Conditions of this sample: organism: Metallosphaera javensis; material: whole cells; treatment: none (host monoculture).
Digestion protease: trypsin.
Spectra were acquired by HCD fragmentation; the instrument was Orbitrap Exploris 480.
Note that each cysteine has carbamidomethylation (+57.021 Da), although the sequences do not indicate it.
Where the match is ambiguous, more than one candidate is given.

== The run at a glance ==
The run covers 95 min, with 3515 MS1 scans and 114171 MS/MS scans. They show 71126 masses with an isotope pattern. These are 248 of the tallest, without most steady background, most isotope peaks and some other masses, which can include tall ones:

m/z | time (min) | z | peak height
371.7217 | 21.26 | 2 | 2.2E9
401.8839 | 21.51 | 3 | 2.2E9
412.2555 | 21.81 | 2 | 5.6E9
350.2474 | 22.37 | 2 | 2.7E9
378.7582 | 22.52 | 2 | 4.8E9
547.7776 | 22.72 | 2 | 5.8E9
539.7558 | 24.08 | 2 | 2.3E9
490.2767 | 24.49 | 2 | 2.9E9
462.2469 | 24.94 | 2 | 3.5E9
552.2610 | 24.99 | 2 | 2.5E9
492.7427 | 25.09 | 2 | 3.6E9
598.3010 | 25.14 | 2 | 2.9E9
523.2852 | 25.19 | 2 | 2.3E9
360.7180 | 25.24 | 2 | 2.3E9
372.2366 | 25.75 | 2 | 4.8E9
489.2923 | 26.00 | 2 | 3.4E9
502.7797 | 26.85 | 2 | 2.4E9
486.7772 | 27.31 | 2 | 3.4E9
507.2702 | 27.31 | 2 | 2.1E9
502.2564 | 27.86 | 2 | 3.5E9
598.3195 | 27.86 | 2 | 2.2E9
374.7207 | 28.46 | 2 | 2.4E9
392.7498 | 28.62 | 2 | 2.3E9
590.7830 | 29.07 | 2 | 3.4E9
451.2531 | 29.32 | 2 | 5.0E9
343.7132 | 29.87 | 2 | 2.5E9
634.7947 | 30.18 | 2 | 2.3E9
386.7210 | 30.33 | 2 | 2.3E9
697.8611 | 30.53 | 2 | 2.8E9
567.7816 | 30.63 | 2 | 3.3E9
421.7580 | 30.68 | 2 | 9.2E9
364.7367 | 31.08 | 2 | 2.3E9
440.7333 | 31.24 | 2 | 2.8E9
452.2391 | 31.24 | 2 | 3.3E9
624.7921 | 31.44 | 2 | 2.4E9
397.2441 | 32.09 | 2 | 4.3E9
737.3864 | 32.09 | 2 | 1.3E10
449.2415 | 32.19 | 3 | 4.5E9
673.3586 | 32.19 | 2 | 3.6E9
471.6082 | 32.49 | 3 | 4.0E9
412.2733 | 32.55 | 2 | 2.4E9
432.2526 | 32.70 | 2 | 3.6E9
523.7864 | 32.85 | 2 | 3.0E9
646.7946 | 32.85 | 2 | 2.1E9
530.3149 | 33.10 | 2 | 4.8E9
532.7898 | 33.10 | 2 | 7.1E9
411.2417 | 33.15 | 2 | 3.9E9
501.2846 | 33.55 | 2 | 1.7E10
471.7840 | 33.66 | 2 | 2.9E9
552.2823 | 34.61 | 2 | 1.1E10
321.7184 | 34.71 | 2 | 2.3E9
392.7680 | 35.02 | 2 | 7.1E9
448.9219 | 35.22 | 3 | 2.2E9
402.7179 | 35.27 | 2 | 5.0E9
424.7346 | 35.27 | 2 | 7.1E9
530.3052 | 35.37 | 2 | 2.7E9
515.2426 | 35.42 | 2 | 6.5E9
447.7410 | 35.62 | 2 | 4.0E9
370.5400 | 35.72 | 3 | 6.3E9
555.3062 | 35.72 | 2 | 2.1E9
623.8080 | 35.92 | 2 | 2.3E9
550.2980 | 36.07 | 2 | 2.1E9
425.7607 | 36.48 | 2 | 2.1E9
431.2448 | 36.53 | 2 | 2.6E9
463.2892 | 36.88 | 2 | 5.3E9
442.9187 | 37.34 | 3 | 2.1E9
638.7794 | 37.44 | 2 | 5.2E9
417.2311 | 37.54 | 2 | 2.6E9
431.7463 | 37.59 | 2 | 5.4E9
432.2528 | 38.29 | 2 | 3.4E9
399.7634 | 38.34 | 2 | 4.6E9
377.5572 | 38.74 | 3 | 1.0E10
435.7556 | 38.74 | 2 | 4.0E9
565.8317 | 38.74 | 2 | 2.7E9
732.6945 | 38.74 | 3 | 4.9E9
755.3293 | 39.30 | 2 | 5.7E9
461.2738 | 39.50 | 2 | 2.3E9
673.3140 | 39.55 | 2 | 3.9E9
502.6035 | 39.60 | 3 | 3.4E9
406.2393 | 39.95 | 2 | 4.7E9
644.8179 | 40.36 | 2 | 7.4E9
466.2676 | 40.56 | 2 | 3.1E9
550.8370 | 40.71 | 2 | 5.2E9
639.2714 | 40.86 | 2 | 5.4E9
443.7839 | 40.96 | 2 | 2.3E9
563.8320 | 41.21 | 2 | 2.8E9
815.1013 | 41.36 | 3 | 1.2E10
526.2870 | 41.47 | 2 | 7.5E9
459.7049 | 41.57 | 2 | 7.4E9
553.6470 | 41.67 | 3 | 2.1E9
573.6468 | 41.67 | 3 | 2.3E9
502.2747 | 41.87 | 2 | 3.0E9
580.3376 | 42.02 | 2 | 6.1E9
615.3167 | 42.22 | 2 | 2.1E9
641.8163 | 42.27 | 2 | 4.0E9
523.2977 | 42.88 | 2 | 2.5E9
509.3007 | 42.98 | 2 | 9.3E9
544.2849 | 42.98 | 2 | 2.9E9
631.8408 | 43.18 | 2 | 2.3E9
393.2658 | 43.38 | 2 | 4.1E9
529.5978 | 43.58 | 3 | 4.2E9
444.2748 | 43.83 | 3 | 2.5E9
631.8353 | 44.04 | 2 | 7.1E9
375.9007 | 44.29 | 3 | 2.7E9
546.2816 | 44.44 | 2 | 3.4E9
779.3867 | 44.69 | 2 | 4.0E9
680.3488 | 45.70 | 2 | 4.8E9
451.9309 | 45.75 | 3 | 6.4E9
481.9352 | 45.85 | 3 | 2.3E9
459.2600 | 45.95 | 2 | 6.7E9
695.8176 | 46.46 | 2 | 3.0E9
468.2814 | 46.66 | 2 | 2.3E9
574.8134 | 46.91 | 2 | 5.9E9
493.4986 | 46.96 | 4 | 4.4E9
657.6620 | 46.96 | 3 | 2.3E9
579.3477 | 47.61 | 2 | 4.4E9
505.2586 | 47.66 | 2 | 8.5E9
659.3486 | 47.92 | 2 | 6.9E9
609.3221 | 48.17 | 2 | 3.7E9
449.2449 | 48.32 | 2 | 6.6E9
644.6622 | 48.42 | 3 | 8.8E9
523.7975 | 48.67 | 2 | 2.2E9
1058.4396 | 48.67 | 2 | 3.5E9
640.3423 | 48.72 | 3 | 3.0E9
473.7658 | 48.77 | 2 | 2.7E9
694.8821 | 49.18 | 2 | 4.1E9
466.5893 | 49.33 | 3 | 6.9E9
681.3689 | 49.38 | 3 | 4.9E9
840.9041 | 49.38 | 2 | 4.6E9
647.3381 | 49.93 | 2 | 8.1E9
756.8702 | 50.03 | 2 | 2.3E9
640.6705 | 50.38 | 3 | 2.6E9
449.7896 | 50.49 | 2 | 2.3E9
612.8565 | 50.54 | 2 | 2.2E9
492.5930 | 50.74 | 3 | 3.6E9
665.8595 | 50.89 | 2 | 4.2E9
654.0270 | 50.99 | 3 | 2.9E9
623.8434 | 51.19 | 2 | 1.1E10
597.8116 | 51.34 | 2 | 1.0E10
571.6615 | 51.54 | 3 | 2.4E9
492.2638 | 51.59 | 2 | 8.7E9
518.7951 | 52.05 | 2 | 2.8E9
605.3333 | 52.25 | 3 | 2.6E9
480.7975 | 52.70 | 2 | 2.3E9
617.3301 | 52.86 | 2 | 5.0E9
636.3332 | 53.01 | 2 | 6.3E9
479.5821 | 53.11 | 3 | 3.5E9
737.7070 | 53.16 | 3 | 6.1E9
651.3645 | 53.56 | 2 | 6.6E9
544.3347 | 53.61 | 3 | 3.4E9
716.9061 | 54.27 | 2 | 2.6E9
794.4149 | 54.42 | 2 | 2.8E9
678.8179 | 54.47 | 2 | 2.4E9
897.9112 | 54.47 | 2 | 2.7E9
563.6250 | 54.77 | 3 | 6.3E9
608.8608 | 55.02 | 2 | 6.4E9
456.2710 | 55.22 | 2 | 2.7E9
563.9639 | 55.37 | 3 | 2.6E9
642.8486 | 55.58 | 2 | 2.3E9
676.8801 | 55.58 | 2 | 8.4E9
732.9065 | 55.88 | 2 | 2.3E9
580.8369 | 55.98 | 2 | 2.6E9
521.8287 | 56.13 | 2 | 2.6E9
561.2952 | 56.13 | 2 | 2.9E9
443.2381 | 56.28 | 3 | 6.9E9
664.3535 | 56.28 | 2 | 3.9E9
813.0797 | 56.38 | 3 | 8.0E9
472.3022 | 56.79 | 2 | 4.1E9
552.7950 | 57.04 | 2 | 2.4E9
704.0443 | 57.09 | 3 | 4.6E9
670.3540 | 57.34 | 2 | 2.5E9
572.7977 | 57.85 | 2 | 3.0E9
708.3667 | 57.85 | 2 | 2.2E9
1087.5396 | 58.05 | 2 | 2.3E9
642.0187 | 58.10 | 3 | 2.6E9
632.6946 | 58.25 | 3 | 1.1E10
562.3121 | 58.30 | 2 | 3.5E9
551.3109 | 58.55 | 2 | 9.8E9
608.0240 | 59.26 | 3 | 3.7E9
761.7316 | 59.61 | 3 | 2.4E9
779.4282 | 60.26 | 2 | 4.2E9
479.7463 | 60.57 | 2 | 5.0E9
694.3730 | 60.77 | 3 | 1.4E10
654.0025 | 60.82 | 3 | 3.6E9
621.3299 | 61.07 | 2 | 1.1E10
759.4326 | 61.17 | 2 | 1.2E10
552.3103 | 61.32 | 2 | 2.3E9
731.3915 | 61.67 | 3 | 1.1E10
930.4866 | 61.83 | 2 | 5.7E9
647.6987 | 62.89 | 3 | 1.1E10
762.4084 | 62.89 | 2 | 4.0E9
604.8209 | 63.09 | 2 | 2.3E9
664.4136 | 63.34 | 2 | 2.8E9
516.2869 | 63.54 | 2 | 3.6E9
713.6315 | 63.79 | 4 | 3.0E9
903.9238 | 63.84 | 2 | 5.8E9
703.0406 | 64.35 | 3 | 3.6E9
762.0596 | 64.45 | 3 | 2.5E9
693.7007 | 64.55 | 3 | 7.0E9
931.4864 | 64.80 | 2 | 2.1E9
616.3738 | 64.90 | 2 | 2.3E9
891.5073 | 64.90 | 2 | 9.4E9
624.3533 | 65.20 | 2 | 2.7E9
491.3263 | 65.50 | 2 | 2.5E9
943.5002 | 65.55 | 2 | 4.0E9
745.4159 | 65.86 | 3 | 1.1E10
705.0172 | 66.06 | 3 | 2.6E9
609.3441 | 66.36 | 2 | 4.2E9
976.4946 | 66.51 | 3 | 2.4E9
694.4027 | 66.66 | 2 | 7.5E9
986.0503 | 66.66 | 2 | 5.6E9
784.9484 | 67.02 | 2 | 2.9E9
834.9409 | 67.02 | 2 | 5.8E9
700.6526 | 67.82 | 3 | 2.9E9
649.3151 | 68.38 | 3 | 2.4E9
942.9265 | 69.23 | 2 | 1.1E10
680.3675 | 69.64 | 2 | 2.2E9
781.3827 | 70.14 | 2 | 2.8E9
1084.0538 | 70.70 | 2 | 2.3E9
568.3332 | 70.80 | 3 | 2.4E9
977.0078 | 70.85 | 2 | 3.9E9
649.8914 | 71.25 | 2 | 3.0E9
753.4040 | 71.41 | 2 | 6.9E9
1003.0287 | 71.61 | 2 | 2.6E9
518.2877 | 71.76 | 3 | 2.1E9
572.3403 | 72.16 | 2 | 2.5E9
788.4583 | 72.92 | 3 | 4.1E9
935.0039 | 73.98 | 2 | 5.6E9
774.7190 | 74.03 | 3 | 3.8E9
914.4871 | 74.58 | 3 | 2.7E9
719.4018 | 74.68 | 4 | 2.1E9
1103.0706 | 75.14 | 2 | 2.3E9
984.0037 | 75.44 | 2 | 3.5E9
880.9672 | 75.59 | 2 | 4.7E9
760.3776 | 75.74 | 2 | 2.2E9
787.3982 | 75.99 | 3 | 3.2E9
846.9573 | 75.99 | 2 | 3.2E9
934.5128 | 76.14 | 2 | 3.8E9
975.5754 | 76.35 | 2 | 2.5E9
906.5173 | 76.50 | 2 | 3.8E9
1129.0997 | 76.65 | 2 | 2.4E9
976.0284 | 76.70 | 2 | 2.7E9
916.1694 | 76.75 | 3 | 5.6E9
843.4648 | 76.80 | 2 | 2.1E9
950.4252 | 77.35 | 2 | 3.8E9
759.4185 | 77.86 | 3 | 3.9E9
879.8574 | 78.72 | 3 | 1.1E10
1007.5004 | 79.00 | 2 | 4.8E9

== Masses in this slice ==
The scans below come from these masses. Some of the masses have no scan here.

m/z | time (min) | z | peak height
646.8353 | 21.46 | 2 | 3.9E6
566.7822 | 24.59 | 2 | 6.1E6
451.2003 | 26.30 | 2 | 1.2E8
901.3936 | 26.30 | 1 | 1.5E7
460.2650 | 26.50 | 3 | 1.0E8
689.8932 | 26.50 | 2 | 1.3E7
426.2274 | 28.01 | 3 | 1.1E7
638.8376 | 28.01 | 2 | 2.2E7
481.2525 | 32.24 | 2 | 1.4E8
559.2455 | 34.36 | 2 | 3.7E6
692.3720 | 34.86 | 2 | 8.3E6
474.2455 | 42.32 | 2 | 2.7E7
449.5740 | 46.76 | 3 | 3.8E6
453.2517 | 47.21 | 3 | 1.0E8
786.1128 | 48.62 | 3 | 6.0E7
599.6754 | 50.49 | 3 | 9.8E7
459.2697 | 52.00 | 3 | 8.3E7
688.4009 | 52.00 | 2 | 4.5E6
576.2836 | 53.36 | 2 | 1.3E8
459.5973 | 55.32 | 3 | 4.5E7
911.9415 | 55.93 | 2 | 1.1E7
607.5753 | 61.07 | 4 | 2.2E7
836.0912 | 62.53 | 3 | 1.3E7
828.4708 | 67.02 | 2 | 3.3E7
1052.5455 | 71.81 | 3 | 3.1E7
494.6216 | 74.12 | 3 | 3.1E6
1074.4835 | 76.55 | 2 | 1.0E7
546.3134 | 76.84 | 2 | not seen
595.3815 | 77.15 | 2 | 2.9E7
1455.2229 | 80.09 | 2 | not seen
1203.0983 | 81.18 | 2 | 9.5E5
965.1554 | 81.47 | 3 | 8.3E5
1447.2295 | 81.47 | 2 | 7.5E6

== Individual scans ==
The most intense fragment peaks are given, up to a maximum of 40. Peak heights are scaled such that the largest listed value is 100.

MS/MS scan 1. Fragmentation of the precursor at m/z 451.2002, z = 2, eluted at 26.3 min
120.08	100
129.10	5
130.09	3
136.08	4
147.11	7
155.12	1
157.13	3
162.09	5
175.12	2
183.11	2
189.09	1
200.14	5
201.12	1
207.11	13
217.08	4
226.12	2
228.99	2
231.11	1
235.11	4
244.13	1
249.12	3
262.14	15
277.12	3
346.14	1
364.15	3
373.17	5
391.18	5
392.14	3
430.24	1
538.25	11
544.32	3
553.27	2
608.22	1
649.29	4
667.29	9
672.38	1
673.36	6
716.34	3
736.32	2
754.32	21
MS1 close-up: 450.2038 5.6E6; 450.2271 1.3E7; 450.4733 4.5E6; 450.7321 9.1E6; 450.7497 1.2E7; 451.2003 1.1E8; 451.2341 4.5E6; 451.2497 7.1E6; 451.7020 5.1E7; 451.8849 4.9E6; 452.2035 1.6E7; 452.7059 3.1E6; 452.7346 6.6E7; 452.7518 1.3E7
Putative peptide: FSEFEDK
Confidence: 99%
Fragment annotation: F immonium = 120.08, y1-H2O = 129.10, y1-NH3 = 130.09, y1 = 147.11, internal SE-CO = 189.09, a2 = 207.11, internal SE = 217.08, b2 = 235.11, y2-H2O = 244.13, internal EF-CO = 249.12, y2 = 262.14, internal EF = 277.12, b3-H2O = 346.14, b3 = 364.15, y3-H2O = 373.17, y3 = 391.18, internal FED = 392.14, y4 = 538.25, y5-H2O = 649.29, y5 = 667.29, y6-H2O = 736.32, y6 = 754.32

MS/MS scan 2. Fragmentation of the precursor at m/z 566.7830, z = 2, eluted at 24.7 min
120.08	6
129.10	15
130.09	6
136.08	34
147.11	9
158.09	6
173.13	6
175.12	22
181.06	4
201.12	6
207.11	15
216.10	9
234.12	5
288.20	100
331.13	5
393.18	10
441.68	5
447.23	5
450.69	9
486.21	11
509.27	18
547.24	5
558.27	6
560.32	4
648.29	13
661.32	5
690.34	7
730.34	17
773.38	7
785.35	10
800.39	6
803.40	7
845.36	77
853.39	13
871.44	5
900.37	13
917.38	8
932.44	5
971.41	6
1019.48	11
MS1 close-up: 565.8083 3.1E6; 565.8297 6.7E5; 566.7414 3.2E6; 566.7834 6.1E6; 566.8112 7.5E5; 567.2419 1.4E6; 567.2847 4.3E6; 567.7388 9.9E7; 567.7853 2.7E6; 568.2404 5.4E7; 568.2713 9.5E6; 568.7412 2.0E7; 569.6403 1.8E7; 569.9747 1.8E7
Putative peptide: DSLREEDLR
Confidence: 99%
Fragment annotation: y1-NH3 = 158.09, internal SL-CO = 173.13, y1 = 175.12, internal SL = 201.12, y2 = 288.20, y8^2+ = 509.27, precursor-NH3^2+ = 558.27, y5 = 661.32, b6 = 730.34, y6-NH3 = 800.39, b7 = 845.36

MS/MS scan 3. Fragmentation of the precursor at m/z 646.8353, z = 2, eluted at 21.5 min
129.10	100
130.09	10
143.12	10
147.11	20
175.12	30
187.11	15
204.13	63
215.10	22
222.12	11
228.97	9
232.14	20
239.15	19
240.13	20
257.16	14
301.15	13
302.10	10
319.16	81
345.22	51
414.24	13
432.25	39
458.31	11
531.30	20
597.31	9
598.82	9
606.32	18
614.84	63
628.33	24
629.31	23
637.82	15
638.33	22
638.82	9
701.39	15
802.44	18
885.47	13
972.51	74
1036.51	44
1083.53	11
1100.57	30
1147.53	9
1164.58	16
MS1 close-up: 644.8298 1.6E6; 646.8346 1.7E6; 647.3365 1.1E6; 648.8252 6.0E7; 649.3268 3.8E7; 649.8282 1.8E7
Putative peptide: KQSM(ox)TNELLGR
Confidence: 99%
Fragment annotation: y1 = 175.12, y2 = 232.14, b2-H2O = 239.15, b2-NH3 = 240.13, b2 = 257.16, y3 = 345.22, y4 = 458.31, precursor-CH4SO^2+ = 614.84, precursor-H2O^2+ = 637.82, precursor-NH3^2+ = 638.33, y6 = 701.39, y7 = 802.44, y8-CH4SO = 885.47, y9-CH4SO = 972.51, y9 = 1036.51, y10-CH4SO = 1100.57, y10-NH3 = 1147.53, y10 = 1164.58

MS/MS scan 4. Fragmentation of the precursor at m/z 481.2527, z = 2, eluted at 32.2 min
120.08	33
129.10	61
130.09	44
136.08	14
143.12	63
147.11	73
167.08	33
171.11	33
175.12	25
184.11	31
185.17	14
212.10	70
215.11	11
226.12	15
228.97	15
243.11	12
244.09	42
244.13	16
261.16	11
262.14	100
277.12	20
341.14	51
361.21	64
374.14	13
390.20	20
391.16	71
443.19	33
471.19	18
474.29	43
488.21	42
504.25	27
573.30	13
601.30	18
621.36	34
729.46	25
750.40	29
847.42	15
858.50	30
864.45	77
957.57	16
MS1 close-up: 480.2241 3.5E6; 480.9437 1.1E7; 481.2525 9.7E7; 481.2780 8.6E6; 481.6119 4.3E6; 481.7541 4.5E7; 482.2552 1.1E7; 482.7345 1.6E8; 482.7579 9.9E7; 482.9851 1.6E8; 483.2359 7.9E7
Putative peptide: PNEFLVDK
Confidence: 99%
Fragment annotation: F immonium = 120.08, y1-H2O = 129.10, y1-NH3 = 130.09, y1 = 147.11, a2 = 184.11, b2 = 212.10, internal NE = 244.09, y2-H2O = 244.13, internal FL = 261.16, y2 = 262.14, internal EF = 277.12, b3 = 341.14, y3 = 361.21, internal EFL = 390.20, internal NEF = 391.16, b4-NH3 = 471.19, y4 = 474.29, b4 = 488.21, a5 = 573.30, b5 = 601.30, y5 = 621.36, y6 = 750.40, y7-NH3 = 847.42, y7 = 864.45

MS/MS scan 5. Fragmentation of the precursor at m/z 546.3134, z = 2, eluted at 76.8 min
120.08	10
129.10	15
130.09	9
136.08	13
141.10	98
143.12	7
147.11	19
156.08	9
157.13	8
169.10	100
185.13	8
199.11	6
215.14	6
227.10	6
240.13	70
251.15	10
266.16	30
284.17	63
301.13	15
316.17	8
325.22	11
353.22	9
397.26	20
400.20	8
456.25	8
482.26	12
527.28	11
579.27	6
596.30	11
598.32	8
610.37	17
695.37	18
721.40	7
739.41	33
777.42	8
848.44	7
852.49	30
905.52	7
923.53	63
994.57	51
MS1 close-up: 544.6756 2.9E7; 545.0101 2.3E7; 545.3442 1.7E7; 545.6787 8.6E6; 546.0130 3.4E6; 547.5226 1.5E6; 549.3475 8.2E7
Putative peptide: PAALENVIHK
Confidence: 99%
Fragment annotation: y1-H2O = 129.10, y1-NH3 = 130.09, a2 = 141.10, y1 = 147.11, internal AL-CO = 157.13, b2 = 169.10, internal AL = 185.13, b3 = 240.13, internal IH = 251.15, y2-H2O = 266.16, y2 = 284.17, a4 = 325.22, b4 = 353.22, y3 = 397.26, internal LENV = 456.25, b5 = 482.26, b6-NH3 = 579.27, b6 = 596.30, y5 = 610.37, b7 = 695.37, y6-H2O = 721.40, y6 = 739.41, y7 = 852.49, y8-H2O = 905.52, y8 = 923.53, y9 = 994.57

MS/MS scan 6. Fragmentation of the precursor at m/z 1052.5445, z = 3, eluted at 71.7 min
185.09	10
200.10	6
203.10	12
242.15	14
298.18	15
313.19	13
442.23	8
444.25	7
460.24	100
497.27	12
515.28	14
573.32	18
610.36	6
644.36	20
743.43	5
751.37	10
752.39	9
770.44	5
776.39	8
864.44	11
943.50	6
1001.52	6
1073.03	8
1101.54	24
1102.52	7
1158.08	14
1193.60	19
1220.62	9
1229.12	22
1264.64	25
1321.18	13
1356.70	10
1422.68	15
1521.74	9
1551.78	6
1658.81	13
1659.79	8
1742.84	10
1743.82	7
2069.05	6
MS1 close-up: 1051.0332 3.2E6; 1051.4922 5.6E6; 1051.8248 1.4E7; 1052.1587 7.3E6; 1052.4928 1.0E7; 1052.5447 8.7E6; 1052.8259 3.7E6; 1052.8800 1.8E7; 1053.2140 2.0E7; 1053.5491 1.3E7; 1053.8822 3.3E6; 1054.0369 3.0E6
Putative peptide: TTIQALAAALGGTQSLHVNSYDEAVALPSEK
Confidence: 99%
Fragment annotation: b2-H2O = 185.09, internal QA = 200.10, b2 = 203.10, internal IQ = 242.15, b3-H2O = 298.18, internal IQA = 313.19, y4-H2O = 442.23, b4 = 444.25, y4 = 460.24, b5-H2O = 497.27, b5 = 515.28, y5 = 573.32, b6-H2O = 610.36, y6 = 644.36, y7 = 743.43, b8 = 770.44, y9 = 943.50, y20^2+ = 1073.03, y21^2+ = 1101.54, y22^2+ = 1158.08, y23^2+ = 1193.60, y24^2+ = 1229.12, y25^2+ = 1264.64, y26^2+ = 1321.18, y27^2+ = 1356.70, y13 = 1422.68, y14 = 1521.74, y15 = 1658.81

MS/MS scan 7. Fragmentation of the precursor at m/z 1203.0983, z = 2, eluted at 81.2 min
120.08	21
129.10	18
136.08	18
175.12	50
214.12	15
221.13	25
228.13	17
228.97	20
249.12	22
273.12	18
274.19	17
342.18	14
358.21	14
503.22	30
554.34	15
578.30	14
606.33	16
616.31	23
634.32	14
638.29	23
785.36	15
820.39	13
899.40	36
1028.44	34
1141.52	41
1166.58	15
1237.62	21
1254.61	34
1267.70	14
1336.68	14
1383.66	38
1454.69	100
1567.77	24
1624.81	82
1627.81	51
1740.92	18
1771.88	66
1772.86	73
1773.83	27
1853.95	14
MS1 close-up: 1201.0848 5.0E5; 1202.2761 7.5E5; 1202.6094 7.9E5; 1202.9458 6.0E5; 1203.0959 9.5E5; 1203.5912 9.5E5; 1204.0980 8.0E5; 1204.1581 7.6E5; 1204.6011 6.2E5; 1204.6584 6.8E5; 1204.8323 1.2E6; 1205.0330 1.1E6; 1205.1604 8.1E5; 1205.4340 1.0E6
Putative peptide: TFTGGGIFGIAELLEDFSNFNR
Confidence: 90%
Fragment annotation: F immonium = 120.08, y1 = 175.12, a2 = 221.13, internal GGI = 228.13, b2 = 249.12, internal TGGG = 273.12, b6-H2O = 503.22, a7 = 606.33, b7-H2O = 616.31, b7 = 634.32, b9-H2O = 820.39, y7 = 899.40, y8 = 1028.44, y9 = 1141.52, y10 = 1254.61, y11 = 1383.66, y12 = 1454.69, y13 = 1567.77, y14 = 1624.81, y15 = 1771.88

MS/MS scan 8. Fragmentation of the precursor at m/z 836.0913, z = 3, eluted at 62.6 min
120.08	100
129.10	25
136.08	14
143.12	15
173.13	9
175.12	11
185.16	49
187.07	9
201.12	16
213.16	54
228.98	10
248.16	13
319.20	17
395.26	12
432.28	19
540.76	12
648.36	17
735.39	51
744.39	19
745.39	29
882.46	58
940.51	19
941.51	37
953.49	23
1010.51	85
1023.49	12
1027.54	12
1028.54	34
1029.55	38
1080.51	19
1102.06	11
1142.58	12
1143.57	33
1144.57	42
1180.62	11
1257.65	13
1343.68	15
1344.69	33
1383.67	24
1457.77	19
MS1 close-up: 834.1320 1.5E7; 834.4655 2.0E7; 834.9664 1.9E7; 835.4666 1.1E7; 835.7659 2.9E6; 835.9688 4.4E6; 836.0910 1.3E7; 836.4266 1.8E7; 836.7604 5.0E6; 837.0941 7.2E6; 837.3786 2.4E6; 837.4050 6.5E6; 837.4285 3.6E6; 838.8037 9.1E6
Putative peptide: unassigned

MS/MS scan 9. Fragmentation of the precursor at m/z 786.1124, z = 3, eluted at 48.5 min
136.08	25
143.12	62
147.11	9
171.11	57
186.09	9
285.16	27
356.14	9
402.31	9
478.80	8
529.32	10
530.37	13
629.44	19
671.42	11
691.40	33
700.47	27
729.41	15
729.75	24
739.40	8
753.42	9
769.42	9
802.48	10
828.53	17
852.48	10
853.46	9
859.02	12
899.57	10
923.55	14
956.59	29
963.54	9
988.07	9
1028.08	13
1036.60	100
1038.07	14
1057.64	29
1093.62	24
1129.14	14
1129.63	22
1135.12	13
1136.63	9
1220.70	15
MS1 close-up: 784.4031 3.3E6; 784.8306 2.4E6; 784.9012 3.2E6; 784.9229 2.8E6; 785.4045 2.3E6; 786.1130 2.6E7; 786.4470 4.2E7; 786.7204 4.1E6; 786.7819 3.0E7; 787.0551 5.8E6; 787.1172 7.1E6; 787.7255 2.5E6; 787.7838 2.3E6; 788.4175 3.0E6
Putative peptide: not identified

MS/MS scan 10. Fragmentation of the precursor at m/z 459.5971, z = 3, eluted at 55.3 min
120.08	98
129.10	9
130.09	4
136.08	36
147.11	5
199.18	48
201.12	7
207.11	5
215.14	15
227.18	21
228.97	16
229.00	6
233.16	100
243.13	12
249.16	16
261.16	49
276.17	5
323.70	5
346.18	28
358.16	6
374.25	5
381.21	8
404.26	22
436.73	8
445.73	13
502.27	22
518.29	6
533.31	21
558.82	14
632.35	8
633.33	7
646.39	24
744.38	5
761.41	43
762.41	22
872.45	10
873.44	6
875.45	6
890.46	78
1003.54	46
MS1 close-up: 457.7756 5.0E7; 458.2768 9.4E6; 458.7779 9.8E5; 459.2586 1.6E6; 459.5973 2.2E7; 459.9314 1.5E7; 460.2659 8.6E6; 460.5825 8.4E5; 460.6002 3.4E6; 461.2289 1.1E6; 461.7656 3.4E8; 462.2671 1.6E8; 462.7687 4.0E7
Putative peptide: IFLLEDLQ(deam)TRK
Confidence: 99%
Fragment annotation: F immonium = 120.08, y1-H2O = 129.10, y1-NH3 = 130.09, y1 = 147.11, internal LL-CO = 199.18, internal LE-CO = 215.14, internal LL = 227.18, a2 = 233.16, internal LE = 243.13, b2 = 261.16, y5^2+ = 323.70, internal LED = 358.16, b3 = 374.25, y6^2+ = 381.21, y3 = 404.26, y7-H2O^2+ = 436.73, y7^2+ = 445.73, y8^2+ = 502.27, y4 = 533.31, y9^2+ = 558.82, y10^2+ = 632.35, y5 = 646.39, y6 = 761.41, y7-H2O = 872.45, y7-NH3 = 873.44, y7 = 890.46, y8 = 1003.54

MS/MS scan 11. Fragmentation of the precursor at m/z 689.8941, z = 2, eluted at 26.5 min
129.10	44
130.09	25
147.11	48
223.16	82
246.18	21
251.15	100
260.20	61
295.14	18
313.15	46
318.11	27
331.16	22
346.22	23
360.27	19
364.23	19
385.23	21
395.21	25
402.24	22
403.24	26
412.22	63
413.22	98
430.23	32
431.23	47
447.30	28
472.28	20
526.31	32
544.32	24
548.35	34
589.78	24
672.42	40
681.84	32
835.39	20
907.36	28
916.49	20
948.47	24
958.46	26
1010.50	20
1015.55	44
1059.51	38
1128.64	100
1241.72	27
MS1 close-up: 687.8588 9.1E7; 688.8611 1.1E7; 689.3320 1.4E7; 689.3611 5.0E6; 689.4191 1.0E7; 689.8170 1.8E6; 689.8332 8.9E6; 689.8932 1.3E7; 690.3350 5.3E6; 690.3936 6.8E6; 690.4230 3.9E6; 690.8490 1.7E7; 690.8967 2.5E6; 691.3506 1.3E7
Putative peptide: HLIVVDRDGNLK
Confidence: 99%
Fragment annotation: y1-H2O = 129.10, y1-NH3 = 130.09, y1 = 147.11, a2 = 223.16, b2 = 251.15, y2 = 260.20, b3-H2O = 346.22, b3 = 364.23, y8 = 916.49, y9 = 1015.55, y10 = 1128.64, y11 = 1241.72

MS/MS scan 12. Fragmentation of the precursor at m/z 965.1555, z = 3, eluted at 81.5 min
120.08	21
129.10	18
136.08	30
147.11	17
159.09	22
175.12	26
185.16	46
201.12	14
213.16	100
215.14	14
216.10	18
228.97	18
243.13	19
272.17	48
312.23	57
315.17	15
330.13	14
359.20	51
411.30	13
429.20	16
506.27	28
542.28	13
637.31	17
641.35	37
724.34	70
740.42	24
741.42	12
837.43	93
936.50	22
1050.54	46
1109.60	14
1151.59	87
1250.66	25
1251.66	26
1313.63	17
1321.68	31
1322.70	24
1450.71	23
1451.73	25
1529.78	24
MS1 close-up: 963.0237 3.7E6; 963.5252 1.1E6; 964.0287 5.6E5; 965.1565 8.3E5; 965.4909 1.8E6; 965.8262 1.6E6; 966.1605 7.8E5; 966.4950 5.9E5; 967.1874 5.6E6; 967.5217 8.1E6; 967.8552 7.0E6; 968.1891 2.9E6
Putative peptide: VLVVDDVSDTGETLEAVTNVISMFSPR
Confidence: 99%
Fragment annotation: F immonium = 120.08, y1 = 175.12, a2 = 185.16, internal VT = 201.12, b2 = 213.16, internal TL = 215.14, internal TN = 216.10, internal LE = 243.13, y2 = 272.17, b3 = 312.23, internal VTN = 315.17, internal VDD = 330.13, y3 = 359.20, b4 = 411.30, internal VVDD = 429.20, y4 = 506.27, y5 = 637.31, b6 = 641.35, y6 = 724.34, b7 = 740.42, y7 = 837.43, y8 = 936.50, y9 = 1050.54, y10 = 1151.59, y11 = 1250.66, y11 iso1 = 1251.66

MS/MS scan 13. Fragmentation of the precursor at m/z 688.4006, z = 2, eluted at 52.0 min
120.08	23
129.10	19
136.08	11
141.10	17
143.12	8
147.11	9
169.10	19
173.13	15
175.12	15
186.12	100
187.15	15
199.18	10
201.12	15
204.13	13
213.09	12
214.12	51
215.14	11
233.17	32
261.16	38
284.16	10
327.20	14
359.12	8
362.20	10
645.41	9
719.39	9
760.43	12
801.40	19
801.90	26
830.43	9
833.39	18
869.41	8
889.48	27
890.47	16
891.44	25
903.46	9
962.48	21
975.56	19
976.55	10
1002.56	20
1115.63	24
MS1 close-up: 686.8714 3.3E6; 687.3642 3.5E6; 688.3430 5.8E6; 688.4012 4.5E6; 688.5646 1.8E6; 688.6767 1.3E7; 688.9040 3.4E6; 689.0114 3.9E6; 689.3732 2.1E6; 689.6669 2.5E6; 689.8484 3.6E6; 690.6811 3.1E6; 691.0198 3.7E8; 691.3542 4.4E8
Against scan 10, this peptide measures about 0.98 Da lighter. The peaks in common include scan 10's b2 and y1. Shifted by that mass: scan 10's y5 to 645.41, y6 to 760.43, y7 to 889.48, y8 to 1002.56.
Putative peptide: IFLLEDLQTRK
Confidence: 99%
Fragment annotation: F immonium = 120.08, y1-H2O = 129.10, y1 = 147.11, a2 = 233.17, b2 = 261.16, y5 = 645.41, y6 = 760.43, y7 = 889.48, y8 = 1002.56, y9 = 1115.63

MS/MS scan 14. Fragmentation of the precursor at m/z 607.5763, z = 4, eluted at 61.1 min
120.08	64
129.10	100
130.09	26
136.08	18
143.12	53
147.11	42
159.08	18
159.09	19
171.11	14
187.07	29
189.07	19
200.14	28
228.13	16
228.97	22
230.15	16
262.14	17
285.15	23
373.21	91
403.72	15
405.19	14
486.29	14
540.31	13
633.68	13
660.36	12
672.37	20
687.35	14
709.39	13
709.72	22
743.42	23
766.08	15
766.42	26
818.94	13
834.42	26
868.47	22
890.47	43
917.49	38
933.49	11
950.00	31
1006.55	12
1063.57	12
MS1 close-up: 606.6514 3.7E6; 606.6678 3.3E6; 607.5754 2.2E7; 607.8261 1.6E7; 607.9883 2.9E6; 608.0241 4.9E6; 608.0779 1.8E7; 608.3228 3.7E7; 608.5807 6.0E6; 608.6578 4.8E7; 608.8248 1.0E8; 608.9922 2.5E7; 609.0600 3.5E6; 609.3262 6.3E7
Putative peptide: MGINLYVTKESLK(me)EFE(me)EAGIK
Confidence: 5%
Other contenders: MGINLYVTKESLK(me)EFEE(me)AGIK (5%); MGINLYVTK(me)ESLKEFE(me)EAGIK (5%); MGINLYVTK(me)ESLKEFEE(me)AGIK (5%)
Same sequence; the site is what is uncertain.
Fragment annotation (first sequence): F immonium = 120.08, y1-H2O = 129.10, y1-NH3 = 130.09, Y immonium = 136.08, y1 = 147.11, b2 = 189.07, internal GIN = 285.15, y16^3+ = 633.68, y6 = 660.36, y18^3+ = 709.39, y18^3+ iso1 = 709.72, y20^3+ = 766.08, y14^2+ = 818.94, y15^2+ = 868.47, y16^2+ = 950.00, y17^2+ = 1006.55, y18^2+ = 1063.57

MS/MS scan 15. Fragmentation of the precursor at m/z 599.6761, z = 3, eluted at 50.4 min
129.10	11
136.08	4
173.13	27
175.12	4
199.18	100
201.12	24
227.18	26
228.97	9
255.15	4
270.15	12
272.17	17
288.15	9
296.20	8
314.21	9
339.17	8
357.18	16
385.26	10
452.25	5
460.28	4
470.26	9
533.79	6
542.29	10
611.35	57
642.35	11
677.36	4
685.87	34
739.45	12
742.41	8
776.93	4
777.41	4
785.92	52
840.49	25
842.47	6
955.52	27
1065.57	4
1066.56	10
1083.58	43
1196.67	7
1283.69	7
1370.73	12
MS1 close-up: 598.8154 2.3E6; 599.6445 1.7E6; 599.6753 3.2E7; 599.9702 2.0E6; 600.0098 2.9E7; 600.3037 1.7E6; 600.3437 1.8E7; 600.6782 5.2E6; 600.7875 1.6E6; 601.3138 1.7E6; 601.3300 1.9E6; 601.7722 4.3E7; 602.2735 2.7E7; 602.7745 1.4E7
Putative peptide: IISLSSIQDTKPE(me)VPR
Confidence: 65%
Fragment annotation: internal IS-CO = 173.13, y1 = 175.12, a2 = 199.18, internal IS = 201.12, b2 = 227.18, y2-NH3 = 255.15, internal SLS-H2O = 270.15, y2 = 272.17, internal SLS = 288.15, b3-H2O = 296.20, b3 = 314.21, internal IQD = 357.18, internal TKPE(me) = 470.26, y9-NH3^2+ = 533.79, y9^2+ = 542.29, y5 = 611.35, y12-NH3^2+ = 677.36, y12^2+ = 685.87, y6 = 739.45, y13^2+ = 742.41, y14-H2O^2+ = 776.93, y14-NH3^2+ = 777.41, y14^2+ = 785.92, y7 = 840.49, y15^2+ = 842.47, y8 = 955.52, y9-H2O = 1065.57, y9-NH3 = 1066.56, y9 = 1083.58, y10 = 1196.67, y11 = 1283.69, y12 = 1370.73

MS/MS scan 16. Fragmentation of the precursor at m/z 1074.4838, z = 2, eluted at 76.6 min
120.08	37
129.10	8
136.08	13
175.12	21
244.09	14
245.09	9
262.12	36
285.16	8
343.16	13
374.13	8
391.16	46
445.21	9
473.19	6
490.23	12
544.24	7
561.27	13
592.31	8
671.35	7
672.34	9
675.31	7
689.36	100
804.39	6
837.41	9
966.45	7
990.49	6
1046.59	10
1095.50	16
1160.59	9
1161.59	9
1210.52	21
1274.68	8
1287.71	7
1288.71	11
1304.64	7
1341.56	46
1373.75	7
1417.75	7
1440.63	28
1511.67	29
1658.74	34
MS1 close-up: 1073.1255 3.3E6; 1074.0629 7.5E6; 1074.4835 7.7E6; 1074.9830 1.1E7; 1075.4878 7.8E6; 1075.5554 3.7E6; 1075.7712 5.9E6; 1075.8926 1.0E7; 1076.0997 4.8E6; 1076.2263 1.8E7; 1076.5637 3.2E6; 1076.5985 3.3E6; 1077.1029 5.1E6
Putative peptide: FNEVFAVMDEEFSAELDR
Confidence: 99%
Fragment annotation: F immonium = 120.08, y1 = 175.12, internal NE = 244.09, b2-NH3 = 245.09, b2 = 262.12, internal NEV = 343.16, b3-NH3 = 374.13, b3 = 391.16, b4 = 490.23, y7 = 837.41, y8 = 966.45, y9 = 1095.50, y10 = 1210.52, y11 = 1341.56, y12 = 1440.63, y13 = 1511.67, y14 = 1658.74

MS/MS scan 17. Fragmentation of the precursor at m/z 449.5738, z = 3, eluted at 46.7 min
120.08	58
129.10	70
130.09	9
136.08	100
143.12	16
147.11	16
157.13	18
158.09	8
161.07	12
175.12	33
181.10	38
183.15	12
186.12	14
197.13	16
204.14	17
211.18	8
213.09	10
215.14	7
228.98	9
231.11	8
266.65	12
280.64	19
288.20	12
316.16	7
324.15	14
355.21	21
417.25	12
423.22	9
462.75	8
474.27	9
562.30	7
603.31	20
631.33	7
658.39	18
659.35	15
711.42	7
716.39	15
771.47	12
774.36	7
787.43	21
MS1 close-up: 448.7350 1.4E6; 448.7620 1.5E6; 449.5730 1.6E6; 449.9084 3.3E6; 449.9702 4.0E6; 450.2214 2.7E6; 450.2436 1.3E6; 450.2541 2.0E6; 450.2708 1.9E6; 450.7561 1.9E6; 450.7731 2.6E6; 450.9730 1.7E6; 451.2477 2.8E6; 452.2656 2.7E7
Putative peptide: PPDLHAIEEAVR
Confidence: 99%
Fragment annotation: y1-NH3 = 158.09, y1 = 175.12, b5^2+ = 280.64, b6^2+ = 316.16, b4 = 423.22, y8^2+ = 462.75, y4 = 474.27, y5 = 603.31, y6 = 716.39, y7 = 787.43

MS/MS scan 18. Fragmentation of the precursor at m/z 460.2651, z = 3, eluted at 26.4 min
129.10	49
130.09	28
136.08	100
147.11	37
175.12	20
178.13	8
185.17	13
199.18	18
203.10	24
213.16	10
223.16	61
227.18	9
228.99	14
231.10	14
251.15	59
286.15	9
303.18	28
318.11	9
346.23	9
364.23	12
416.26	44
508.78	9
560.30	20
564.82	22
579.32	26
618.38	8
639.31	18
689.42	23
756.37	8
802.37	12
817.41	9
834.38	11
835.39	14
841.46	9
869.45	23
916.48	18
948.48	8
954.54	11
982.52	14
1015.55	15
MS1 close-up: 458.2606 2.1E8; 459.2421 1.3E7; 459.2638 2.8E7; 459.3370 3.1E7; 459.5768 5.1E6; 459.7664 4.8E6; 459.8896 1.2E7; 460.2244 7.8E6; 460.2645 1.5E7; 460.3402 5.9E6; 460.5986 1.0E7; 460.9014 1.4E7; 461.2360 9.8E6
The same neutral mass as scan 11, in a different charge state and at about the same time. The peaks in common include scan 11's b2, b3, y1, y8 and y9.
Putative peptide: HLIVVDRDGNLK
Confidence: 99%
Fragment annotation: y1-H2O = 129.10, y1-NH3 = 130.09, y1 = 147.11, a2 = 223.16, b2 = 251.15, b3-H2O = 346.23, b3 = 364.23, b10^2+ = 560.30, y10^2+ = 564.82, y8 = 916.48, y9 = 1015.55
Looks chimeric with: LAHTTDYYIQR (3+, m/z 460.90): y1 = 175.12, y2 = 303.18, y3 = 416.26, y4 = 579.32, b6 = 639.31, b7 = 802.37

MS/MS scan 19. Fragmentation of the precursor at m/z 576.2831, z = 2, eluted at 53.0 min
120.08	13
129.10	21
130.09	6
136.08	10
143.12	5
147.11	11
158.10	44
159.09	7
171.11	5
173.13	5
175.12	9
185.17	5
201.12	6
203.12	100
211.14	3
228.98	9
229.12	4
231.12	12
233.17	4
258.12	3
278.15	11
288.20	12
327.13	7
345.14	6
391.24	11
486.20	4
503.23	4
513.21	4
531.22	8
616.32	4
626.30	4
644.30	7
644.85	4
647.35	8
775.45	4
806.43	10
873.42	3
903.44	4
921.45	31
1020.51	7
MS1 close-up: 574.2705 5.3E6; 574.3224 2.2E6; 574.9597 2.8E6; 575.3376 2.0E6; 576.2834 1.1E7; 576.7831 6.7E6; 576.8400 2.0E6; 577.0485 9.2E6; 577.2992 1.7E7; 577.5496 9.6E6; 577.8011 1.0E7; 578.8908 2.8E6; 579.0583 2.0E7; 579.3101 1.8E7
Putative peptide: MVDGTAWLMK
Confidence: 99%
Fragment annotation: y1-H2O = 129.10, y1-NH3 = 130.09, y1 = 147.11, W immonium = 159.09, a2 = 203.12, b2 = 231.12, internal AW = 258.12, y2 = 278.15, internal DGTA = 345.14, y3 = 391.24, b5-H2O = 486.20, y7 = 806.43, y8-H2O = 903.44, y8 = 921.45, y9 = 1020.51

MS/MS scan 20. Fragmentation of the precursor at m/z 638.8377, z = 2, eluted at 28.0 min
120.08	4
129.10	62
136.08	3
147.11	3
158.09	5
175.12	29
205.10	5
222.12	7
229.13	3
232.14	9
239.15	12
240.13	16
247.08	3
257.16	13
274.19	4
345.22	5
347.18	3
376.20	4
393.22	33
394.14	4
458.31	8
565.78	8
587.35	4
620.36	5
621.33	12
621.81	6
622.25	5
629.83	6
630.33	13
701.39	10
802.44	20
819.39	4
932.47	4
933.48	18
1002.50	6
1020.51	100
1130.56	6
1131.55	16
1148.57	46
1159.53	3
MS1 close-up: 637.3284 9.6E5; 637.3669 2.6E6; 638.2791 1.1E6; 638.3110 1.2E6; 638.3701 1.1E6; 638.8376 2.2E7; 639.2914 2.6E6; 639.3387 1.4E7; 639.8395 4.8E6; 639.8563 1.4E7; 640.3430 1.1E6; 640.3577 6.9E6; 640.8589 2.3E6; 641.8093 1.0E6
Relative to scan 3, the neutral mass is about 16.00 Da lighter. Recurring here: scan 3's b2, y1, y2, y3, y4, y6 and y7. Shifted by that mass: scan 3's y9 to 1020.51, y10 to 1148.57.
Putative peptide: KQSMTNELLGR
Confidence: 99%
Fragment annotation: y1-NH3 = 158.09, y1 = 175.12, y2 = 232.14, b2-H2O = 239.15, b2-NH3 = 240.13, b2 = 257.16, y3 = 345.22, y4 = 458.31, y10-H2O^2+ = 565.78, y5 = 587.35, precursor-H2O^2+ = 629.83, precursor-NH3^2+ = 630.33, y6 = 701.39, y7 = 802.44, y8 = 933.48, y9-H2O = 1002.50, y9 = 1020.51, y10-H2O = 1130.56, y10-NH3 = 1131.55, y10 = 1148.57

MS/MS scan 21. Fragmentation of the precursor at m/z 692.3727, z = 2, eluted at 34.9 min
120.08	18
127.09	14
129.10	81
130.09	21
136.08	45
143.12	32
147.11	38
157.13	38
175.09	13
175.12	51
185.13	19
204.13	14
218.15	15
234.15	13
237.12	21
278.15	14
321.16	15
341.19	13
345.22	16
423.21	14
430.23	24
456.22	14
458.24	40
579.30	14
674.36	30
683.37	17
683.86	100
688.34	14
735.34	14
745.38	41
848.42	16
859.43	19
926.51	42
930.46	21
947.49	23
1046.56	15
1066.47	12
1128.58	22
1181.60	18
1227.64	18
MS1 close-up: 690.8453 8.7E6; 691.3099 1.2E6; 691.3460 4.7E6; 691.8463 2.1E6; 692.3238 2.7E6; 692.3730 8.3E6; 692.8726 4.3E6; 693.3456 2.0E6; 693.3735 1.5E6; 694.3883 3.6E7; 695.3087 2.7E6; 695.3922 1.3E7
Putative peptide: RVSDNYLVVYR
Confidence: 99%
Fragment annotation: Y immonium = 136.08, y1 = 175.12, y2-NH3 = 321.16, b4 = 458.24, precursor-H2O^2+ = 683.37, precursor-NH3^2+ = 683.86, b6 = 735.34, b7 = 848.42, y7 = 926.51, b8-NH3 = 930.46, b8 = 947.49, b9 = 1046.56, y9 = 1128.58, y10 = 1227.64

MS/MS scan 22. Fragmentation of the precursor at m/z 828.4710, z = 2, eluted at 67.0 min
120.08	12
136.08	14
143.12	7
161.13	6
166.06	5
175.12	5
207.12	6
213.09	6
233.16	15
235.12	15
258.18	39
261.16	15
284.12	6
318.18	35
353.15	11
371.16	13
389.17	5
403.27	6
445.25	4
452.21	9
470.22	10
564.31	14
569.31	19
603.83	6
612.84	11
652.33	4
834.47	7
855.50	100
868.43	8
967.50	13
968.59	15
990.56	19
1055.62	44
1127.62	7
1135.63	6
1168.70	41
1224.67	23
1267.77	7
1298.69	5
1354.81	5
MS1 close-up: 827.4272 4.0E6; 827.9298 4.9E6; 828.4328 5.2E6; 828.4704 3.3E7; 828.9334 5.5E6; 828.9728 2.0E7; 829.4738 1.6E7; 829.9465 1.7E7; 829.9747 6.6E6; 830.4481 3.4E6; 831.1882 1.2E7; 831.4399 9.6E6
Putative peptide: ETASVLSIPLTVGGGVR
Confidence: 99%
Fragment annotation: y1 = 175.12, b2-H2O = 213.09, b3-H2O = 284.12, b4-H2O = 371.16, b4 = 389.17, y5 = 445.25, b5-H2O = 470.22, y9 = 855.50, y10 = 968.59, y11 = 1055.62, y12 = 1168.70, y13 = 1267.77, y14 = 1354.81

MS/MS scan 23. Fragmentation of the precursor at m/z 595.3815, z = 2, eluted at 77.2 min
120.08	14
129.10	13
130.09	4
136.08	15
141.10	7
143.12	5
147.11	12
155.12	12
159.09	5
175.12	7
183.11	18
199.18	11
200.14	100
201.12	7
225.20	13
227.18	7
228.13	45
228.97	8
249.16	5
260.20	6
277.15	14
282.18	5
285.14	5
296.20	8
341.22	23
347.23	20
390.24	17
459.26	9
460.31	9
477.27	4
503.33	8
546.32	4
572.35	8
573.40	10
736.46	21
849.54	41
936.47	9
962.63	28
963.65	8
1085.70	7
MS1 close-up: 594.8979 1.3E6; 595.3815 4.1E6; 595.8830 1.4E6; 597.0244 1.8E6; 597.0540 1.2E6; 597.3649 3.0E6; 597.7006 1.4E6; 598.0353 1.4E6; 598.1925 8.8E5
Putative peptide: NLILYLLSLK
Confidence: 99%
Fragment annotation: y1-H2O = 129.10, y1-NH3 = 130.09, Y immonium = 136.08, y1 = 147.11, internal LS-H2O = 183.11, internal LI-CO = 199.18, a2 = 200.14, internal LS = 201.12, internal LI = 227.18, b2 = 228.13, internal LY-CO = 249.16, y2 = 260.20, internal LY = 277.15, b3 = 341.22, y3 = 347.23, internal ILY = 390.24, y4 = 460.31, internal YLLS = 477.27, internal LILY = 503.33, y5 = 573.40, y6 = 736.46, y7 = 849.54, y8 = 962.63

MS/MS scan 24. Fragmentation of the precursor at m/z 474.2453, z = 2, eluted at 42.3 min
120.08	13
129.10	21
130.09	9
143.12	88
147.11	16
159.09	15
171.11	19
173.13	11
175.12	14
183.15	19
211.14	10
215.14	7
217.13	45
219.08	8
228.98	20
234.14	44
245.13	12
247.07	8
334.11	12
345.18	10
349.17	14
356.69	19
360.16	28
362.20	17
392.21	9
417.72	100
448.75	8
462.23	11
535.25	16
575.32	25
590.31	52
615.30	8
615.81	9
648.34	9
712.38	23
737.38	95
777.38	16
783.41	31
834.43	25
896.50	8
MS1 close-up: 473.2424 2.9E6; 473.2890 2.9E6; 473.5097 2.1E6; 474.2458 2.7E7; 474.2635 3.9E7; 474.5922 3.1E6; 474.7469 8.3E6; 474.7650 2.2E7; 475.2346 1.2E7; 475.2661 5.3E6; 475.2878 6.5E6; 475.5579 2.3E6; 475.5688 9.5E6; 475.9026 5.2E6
Putative peptide: GIEIWDSK
Confidence: 98%
Fragment annotation: y1-H2O = 129.10, y1-NH3 = 130.09, a2 = 143.12, y1 = 147.11, W immonium = 159.09, b2 = 171.11, y2 = 234.14, y3 = 349.17, y4 = 535.25, y5 = 648.34, y6 = 777.38

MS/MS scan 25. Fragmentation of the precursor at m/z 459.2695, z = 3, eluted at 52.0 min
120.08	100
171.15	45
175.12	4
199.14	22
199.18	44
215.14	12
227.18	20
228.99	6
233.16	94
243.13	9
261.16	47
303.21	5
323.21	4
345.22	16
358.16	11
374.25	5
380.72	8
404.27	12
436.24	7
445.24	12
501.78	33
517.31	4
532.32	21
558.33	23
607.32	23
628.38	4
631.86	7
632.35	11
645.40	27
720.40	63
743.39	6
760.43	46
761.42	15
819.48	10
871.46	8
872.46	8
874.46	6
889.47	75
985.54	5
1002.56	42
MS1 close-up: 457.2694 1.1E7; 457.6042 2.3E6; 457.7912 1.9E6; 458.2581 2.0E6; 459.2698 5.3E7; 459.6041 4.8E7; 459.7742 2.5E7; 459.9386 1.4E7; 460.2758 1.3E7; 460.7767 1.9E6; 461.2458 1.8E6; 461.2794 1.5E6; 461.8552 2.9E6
Same neutral mass as scan 13, at another charge and at about the same time. Shared peaks include scan 13's b2, y5, y6, y7 and y8.
Putative peptide: IFLLEDLQTRK
Confidence: 99%
Fragment annotation: F immonium = 120.08, internal LL-CO = 199.18, internal LE-CO = 215.14, internal LL = 227.18, a2 = 233.16, internal LE = 243.13, b2 = 261.16, y2 = 303.21, y5^2+ = 323.21, internal LED = 358.16, b3 = 374.25, y6^2+ = 380.72, y7-H2O^2+ = 436.24, y7^2+ = 445.24, y8^2+ = 501.78, y4 = 532.32, y9^2+ = 558.33, y10^2+ = 631.86, y5 = 645.40, y6 = 760.43, y7-H2O = 871.46, y7 = 889.47, y8 = 1002.56

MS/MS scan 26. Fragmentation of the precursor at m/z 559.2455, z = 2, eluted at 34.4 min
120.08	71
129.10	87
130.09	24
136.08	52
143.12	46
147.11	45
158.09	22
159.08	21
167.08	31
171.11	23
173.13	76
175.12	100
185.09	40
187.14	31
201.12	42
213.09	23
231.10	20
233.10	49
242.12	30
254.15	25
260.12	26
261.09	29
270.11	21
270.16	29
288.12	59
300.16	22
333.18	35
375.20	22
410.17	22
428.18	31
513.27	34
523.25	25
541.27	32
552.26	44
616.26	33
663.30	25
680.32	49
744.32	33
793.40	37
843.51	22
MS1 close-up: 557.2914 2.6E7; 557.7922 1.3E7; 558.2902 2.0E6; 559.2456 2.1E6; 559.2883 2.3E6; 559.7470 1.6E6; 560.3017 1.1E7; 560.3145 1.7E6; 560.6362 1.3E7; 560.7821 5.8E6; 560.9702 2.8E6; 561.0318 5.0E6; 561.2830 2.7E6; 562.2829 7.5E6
Putative peptide: EMIQYM(ox)MR
Confidence: 40%
Other contenders: EMIQYMM(ox)R (35%)
Same sequence; the site is what is uncertain.
Fragment annotation (first sequence): Y immonium = 136.08, y1-NH3 = 158.09, y1 = 175.12, a2 = 233.10, b2 = 261.09, y4-CH4SO = 552.26, y4 = 616.26, y5-CH4SO = 680.32, y5 = 744.32, y6-CH4SO = 793.40

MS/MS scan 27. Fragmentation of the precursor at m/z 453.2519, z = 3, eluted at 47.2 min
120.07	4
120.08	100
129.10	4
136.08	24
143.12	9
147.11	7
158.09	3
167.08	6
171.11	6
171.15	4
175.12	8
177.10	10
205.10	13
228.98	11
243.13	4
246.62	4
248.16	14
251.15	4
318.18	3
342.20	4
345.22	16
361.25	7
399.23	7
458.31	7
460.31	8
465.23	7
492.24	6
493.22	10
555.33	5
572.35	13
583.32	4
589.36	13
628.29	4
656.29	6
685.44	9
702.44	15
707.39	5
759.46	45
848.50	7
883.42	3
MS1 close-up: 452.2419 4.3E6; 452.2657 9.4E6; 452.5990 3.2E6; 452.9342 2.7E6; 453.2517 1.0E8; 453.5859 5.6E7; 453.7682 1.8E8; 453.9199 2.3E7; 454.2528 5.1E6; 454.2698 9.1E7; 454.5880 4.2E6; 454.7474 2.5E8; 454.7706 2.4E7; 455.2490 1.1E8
Putative peptide: QMLHYLNLGIR
Confidence: 99%
Fragment annotation: Y immonium = 136.08, y1-NH3 = 158.09, y1 = 175.12, b4-H2O^2+ = 246.62, y3 = 345.22, y4 = 458.31, b4-H2O = 492.24, b4-NH3 = 493.22, y5-NH3 = 555.33, y5 = 572.35, b5-NH3 = 656.29, y6 = 685.44, y7 = 848.50, b7-NH3 = 883.42

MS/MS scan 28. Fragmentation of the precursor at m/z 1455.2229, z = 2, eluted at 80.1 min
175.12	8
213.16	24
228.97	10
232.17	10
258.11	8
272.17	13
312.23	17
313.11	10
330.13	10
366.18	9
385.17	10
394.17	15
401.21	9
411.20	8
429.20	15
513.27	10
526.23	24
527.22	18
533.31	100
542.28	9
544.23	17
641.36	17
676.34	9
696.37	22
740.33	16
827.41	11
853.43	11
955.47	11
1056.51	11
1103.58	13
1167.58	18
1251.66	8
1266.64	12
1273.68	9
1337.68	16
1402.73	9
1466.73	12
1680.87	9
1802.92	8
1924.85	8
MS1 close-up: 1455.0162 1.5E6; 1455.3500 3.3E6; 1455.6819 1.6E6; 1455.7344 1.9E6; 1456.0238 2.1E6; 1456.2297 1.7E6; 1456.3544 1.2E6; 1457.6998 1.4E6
Compared with scan 12, this peptide measures about 15.99 Da heavier. Shared peaks include that scan's b2, b3, b6, y1 and y2. Moved by the same mass: scan 12's y7 to 853.43, y10 to 1167.58, y11 to 1266.64.
Putative peptide: VLVVDDVSDTGETLEAVTNVISM(ox)FSPR
Confidence: 90%
Fragment annotation: y1 = 175.12, b2 = 213.16, y2 = 272.17, b3 = 312.23, internal VDD = 330.13, internal GETL = 401.21, internal VVDD = 429.20, b6 = 641.36, y6-CH4SO = 676.34, y7 = 853.43, y10-CH4SO = 1103.58, y10 = 1167.58, y11 = 1266.64, y12 = 1337.68, y13-CH4SO = 1402.73, y13 = 1466.73, y15 = 1680.87

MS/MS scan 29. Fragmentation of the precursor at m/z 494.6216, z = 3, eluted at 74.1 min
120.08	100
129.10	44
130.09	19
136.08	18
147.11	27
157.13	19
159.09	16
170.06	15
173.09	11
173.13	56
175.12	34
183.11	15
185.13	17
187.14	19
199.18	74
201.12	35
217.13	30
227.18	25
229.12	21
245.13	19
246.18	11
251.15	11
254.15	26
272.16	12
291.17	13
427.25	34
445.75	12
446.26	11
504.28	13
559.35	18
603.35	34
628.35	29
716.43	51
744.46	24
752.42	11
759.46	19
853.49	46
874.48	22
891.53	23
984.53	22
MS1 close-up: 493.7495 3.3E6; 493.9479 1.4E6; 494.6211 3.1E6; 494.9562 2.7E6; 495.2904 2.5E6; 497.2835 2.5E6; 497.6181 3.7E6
Putative peptide: LLASLMHLVESLR
Confidence: 99%
Fragment annotation: y1 = 175.12, a2 = 199.18, b2 = 227.18, internal LAS-H2O = 254.15, internal LAS = 272.16, y7^2+ = 427.25, y4 = 504.28, y5 = 603.35, y11^2+ = 628.35, y6 = 716.43, y7 = 853.49, y8 = 984.53

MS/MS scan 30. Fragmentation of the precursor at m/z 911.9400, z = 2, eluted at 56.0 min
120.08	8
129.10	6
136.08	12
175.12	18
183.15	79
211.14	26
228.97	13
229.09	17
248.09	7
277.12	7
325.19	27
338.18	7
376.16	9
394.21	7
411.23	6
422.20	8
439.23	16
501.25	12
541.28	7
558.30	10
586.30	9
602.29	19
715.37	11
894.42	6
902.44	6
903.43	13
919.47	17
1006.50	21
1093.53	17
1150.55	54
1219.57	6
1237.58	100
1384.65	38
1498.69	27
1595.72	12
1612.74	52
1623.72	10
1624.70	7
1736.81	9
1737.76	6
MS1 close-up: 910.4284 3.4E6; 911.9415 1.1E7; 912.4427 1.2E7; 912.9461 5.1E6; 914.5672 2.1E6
Putative peptide: PINNFSGSSGFITYYR
Confidence: 99%
Fragment annotation: F immonium = 120.08, Y immonium = 136.08, y1 = 175.12, a2 = 183.15, b2 = 211.14, internal NN = 229.09, b3 = 325.19, y2 = 338.18, internal NNF = 376.16, a4 = 411.23, b4-NH3 = 422.20, b4 = 439.23, y3 = 501.25, a5 = 558.30, b5 = 586.30, y4 = 602.29, y5 = 715.37, y7-NH3 = 902.44, precursor-NH3^2+ = 903.43, y7 = 919.47, y8 = 1006.50, y9 = 1093.53, y10 = 1150.55, y11-H2O = 1219.57, y11 = 1237.58, y12 = 1384.65, y13 = 1498.69, y14-NH3 = 1595.72, y14 = 1612.74

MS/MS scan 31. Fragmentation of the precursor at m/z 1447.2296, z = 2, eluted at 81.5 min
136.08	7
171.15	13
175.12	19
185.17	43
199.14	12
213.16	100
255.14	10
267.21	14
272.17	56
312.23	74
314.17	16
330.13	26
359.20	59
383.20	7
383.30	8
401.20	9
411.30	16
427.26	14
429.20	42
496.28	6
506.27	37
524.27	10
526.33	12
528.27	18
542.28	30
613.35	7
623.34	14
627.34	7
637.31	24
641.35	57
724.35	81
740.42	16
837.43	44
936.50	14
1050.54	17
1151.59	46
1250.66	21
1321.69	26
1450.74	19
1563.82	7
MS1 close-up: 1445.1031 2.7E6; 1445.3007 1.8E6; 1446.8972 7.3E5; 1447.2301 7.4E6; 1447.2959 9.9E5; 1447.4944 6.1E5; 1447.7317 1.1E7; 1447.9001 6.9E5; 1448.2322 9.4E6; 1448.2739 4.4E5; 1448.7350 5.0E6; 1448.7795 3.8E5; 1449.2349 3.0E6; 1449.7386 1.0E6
The same neutral mass as scan 12, at another charge and at about the same time. The peaks in common include that scan's y4, y5, y6, y7, y8, y9, y10 and y11.
Putative peptide: VLVVDDVSDTGETLEAVTNVISMFSPR
Confidence: 99%
Fragment annotation: internal VV-CO = 171.15, y1 = 175.12, a2 = 185.17, internal VV = 199.14, b2 = 213.16, y2-NH3 = 255.14, y2 = 272.17, b3 = 312.23, internal VVD = 314.17, internal VDD = 330.13, y3 = 359.20, a4 = 383.30, internal GETL = 401.20, b4 = 411.30, internal LVVD = 427.26, internal VVDD = 429.20, y4 = 506.27, b5 = 526.33, a6 = 613.35, b6-H2O = 623.34, y5 = 637.31, b6 = 641.35, y6 = 724.35, b7 = 740.42, y7 = 837.43, y8 = 936.50, y9 = 1050.54, y10 = 1151.59, y11 = 1250.66, y12 = 1321.69, y13 = 1450.74, y14 = 1563.82

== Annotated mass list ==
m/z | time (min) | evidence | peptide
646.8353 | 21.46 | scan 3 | KQSM(ox)TNELLGR
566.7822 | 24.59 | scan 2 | DSLREEDLR
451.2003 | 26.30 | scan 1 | FSEFEDK
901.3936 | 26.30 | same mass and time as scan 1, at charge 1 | FSEFEDK
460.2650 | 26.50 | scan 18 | HLIVVDRDGNLK
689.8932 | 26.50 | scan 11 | HLIVVDRDGNLK
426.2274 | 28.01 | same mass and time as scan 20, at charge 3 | KQSMTNELLGR
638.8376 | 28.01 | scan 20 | KQSMTNELLGR
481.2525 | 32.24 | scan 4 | PNEFLVDK
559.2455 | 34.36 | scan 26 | EMIQYM(ox)MR (only a guess)
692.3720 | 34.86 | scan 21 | RVSDNYLVVYR
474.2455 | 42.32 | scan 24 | GIEIWDSK
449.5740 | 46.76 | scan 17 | PPDLHAIEEAVR
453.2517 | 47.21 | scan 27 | QMLHYLNLGIR
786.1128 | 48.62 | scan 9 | unassigned
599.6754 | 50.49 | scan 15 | IISLSSIQDTKPE(me)VPR (uncertain)
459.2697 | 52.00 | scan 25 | IFLLEDLQTRK
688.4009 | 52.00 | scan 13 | IFLLEDLQTRK
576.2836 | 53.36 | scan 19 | MVDGTAWLMK
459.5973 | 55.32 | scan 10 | IFLLEDLQ(deam)TRK
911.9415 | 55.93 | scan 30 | PINNFSGSSGFITYYR
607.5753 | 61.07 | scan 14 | MGINLYVTKESLK(me)EFE(me)EAGIK (only a guess)
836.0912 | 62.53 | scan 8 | unassigned
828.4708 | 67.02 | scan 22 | ETASVLSIPLTVGGGVR
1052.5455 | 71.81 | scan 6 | TTIQALAAALGGTQSLHVNSYDEAVALPSEK
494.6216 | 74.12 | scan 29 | LLASLMHLVESLR
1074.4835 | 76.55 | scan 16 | FNEVFAVMDEEFSAELDR
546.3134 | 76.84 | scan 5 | PAALENVIHK
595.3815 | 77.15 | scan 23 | NLILYLLSLK
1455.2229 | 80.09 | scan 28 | VLVVDDVSDTGETLEAVTNVISM(ox)FSPR
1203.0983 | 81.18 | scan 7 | TFTGGGIFGIAELLEDFSNFNR
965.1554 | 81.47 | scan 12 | VLVVDDVSDTGETLEAVTNVISMFSPR
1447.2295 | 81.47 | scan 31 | VLVVDDVSDTGETLEAVTNVISMFSPR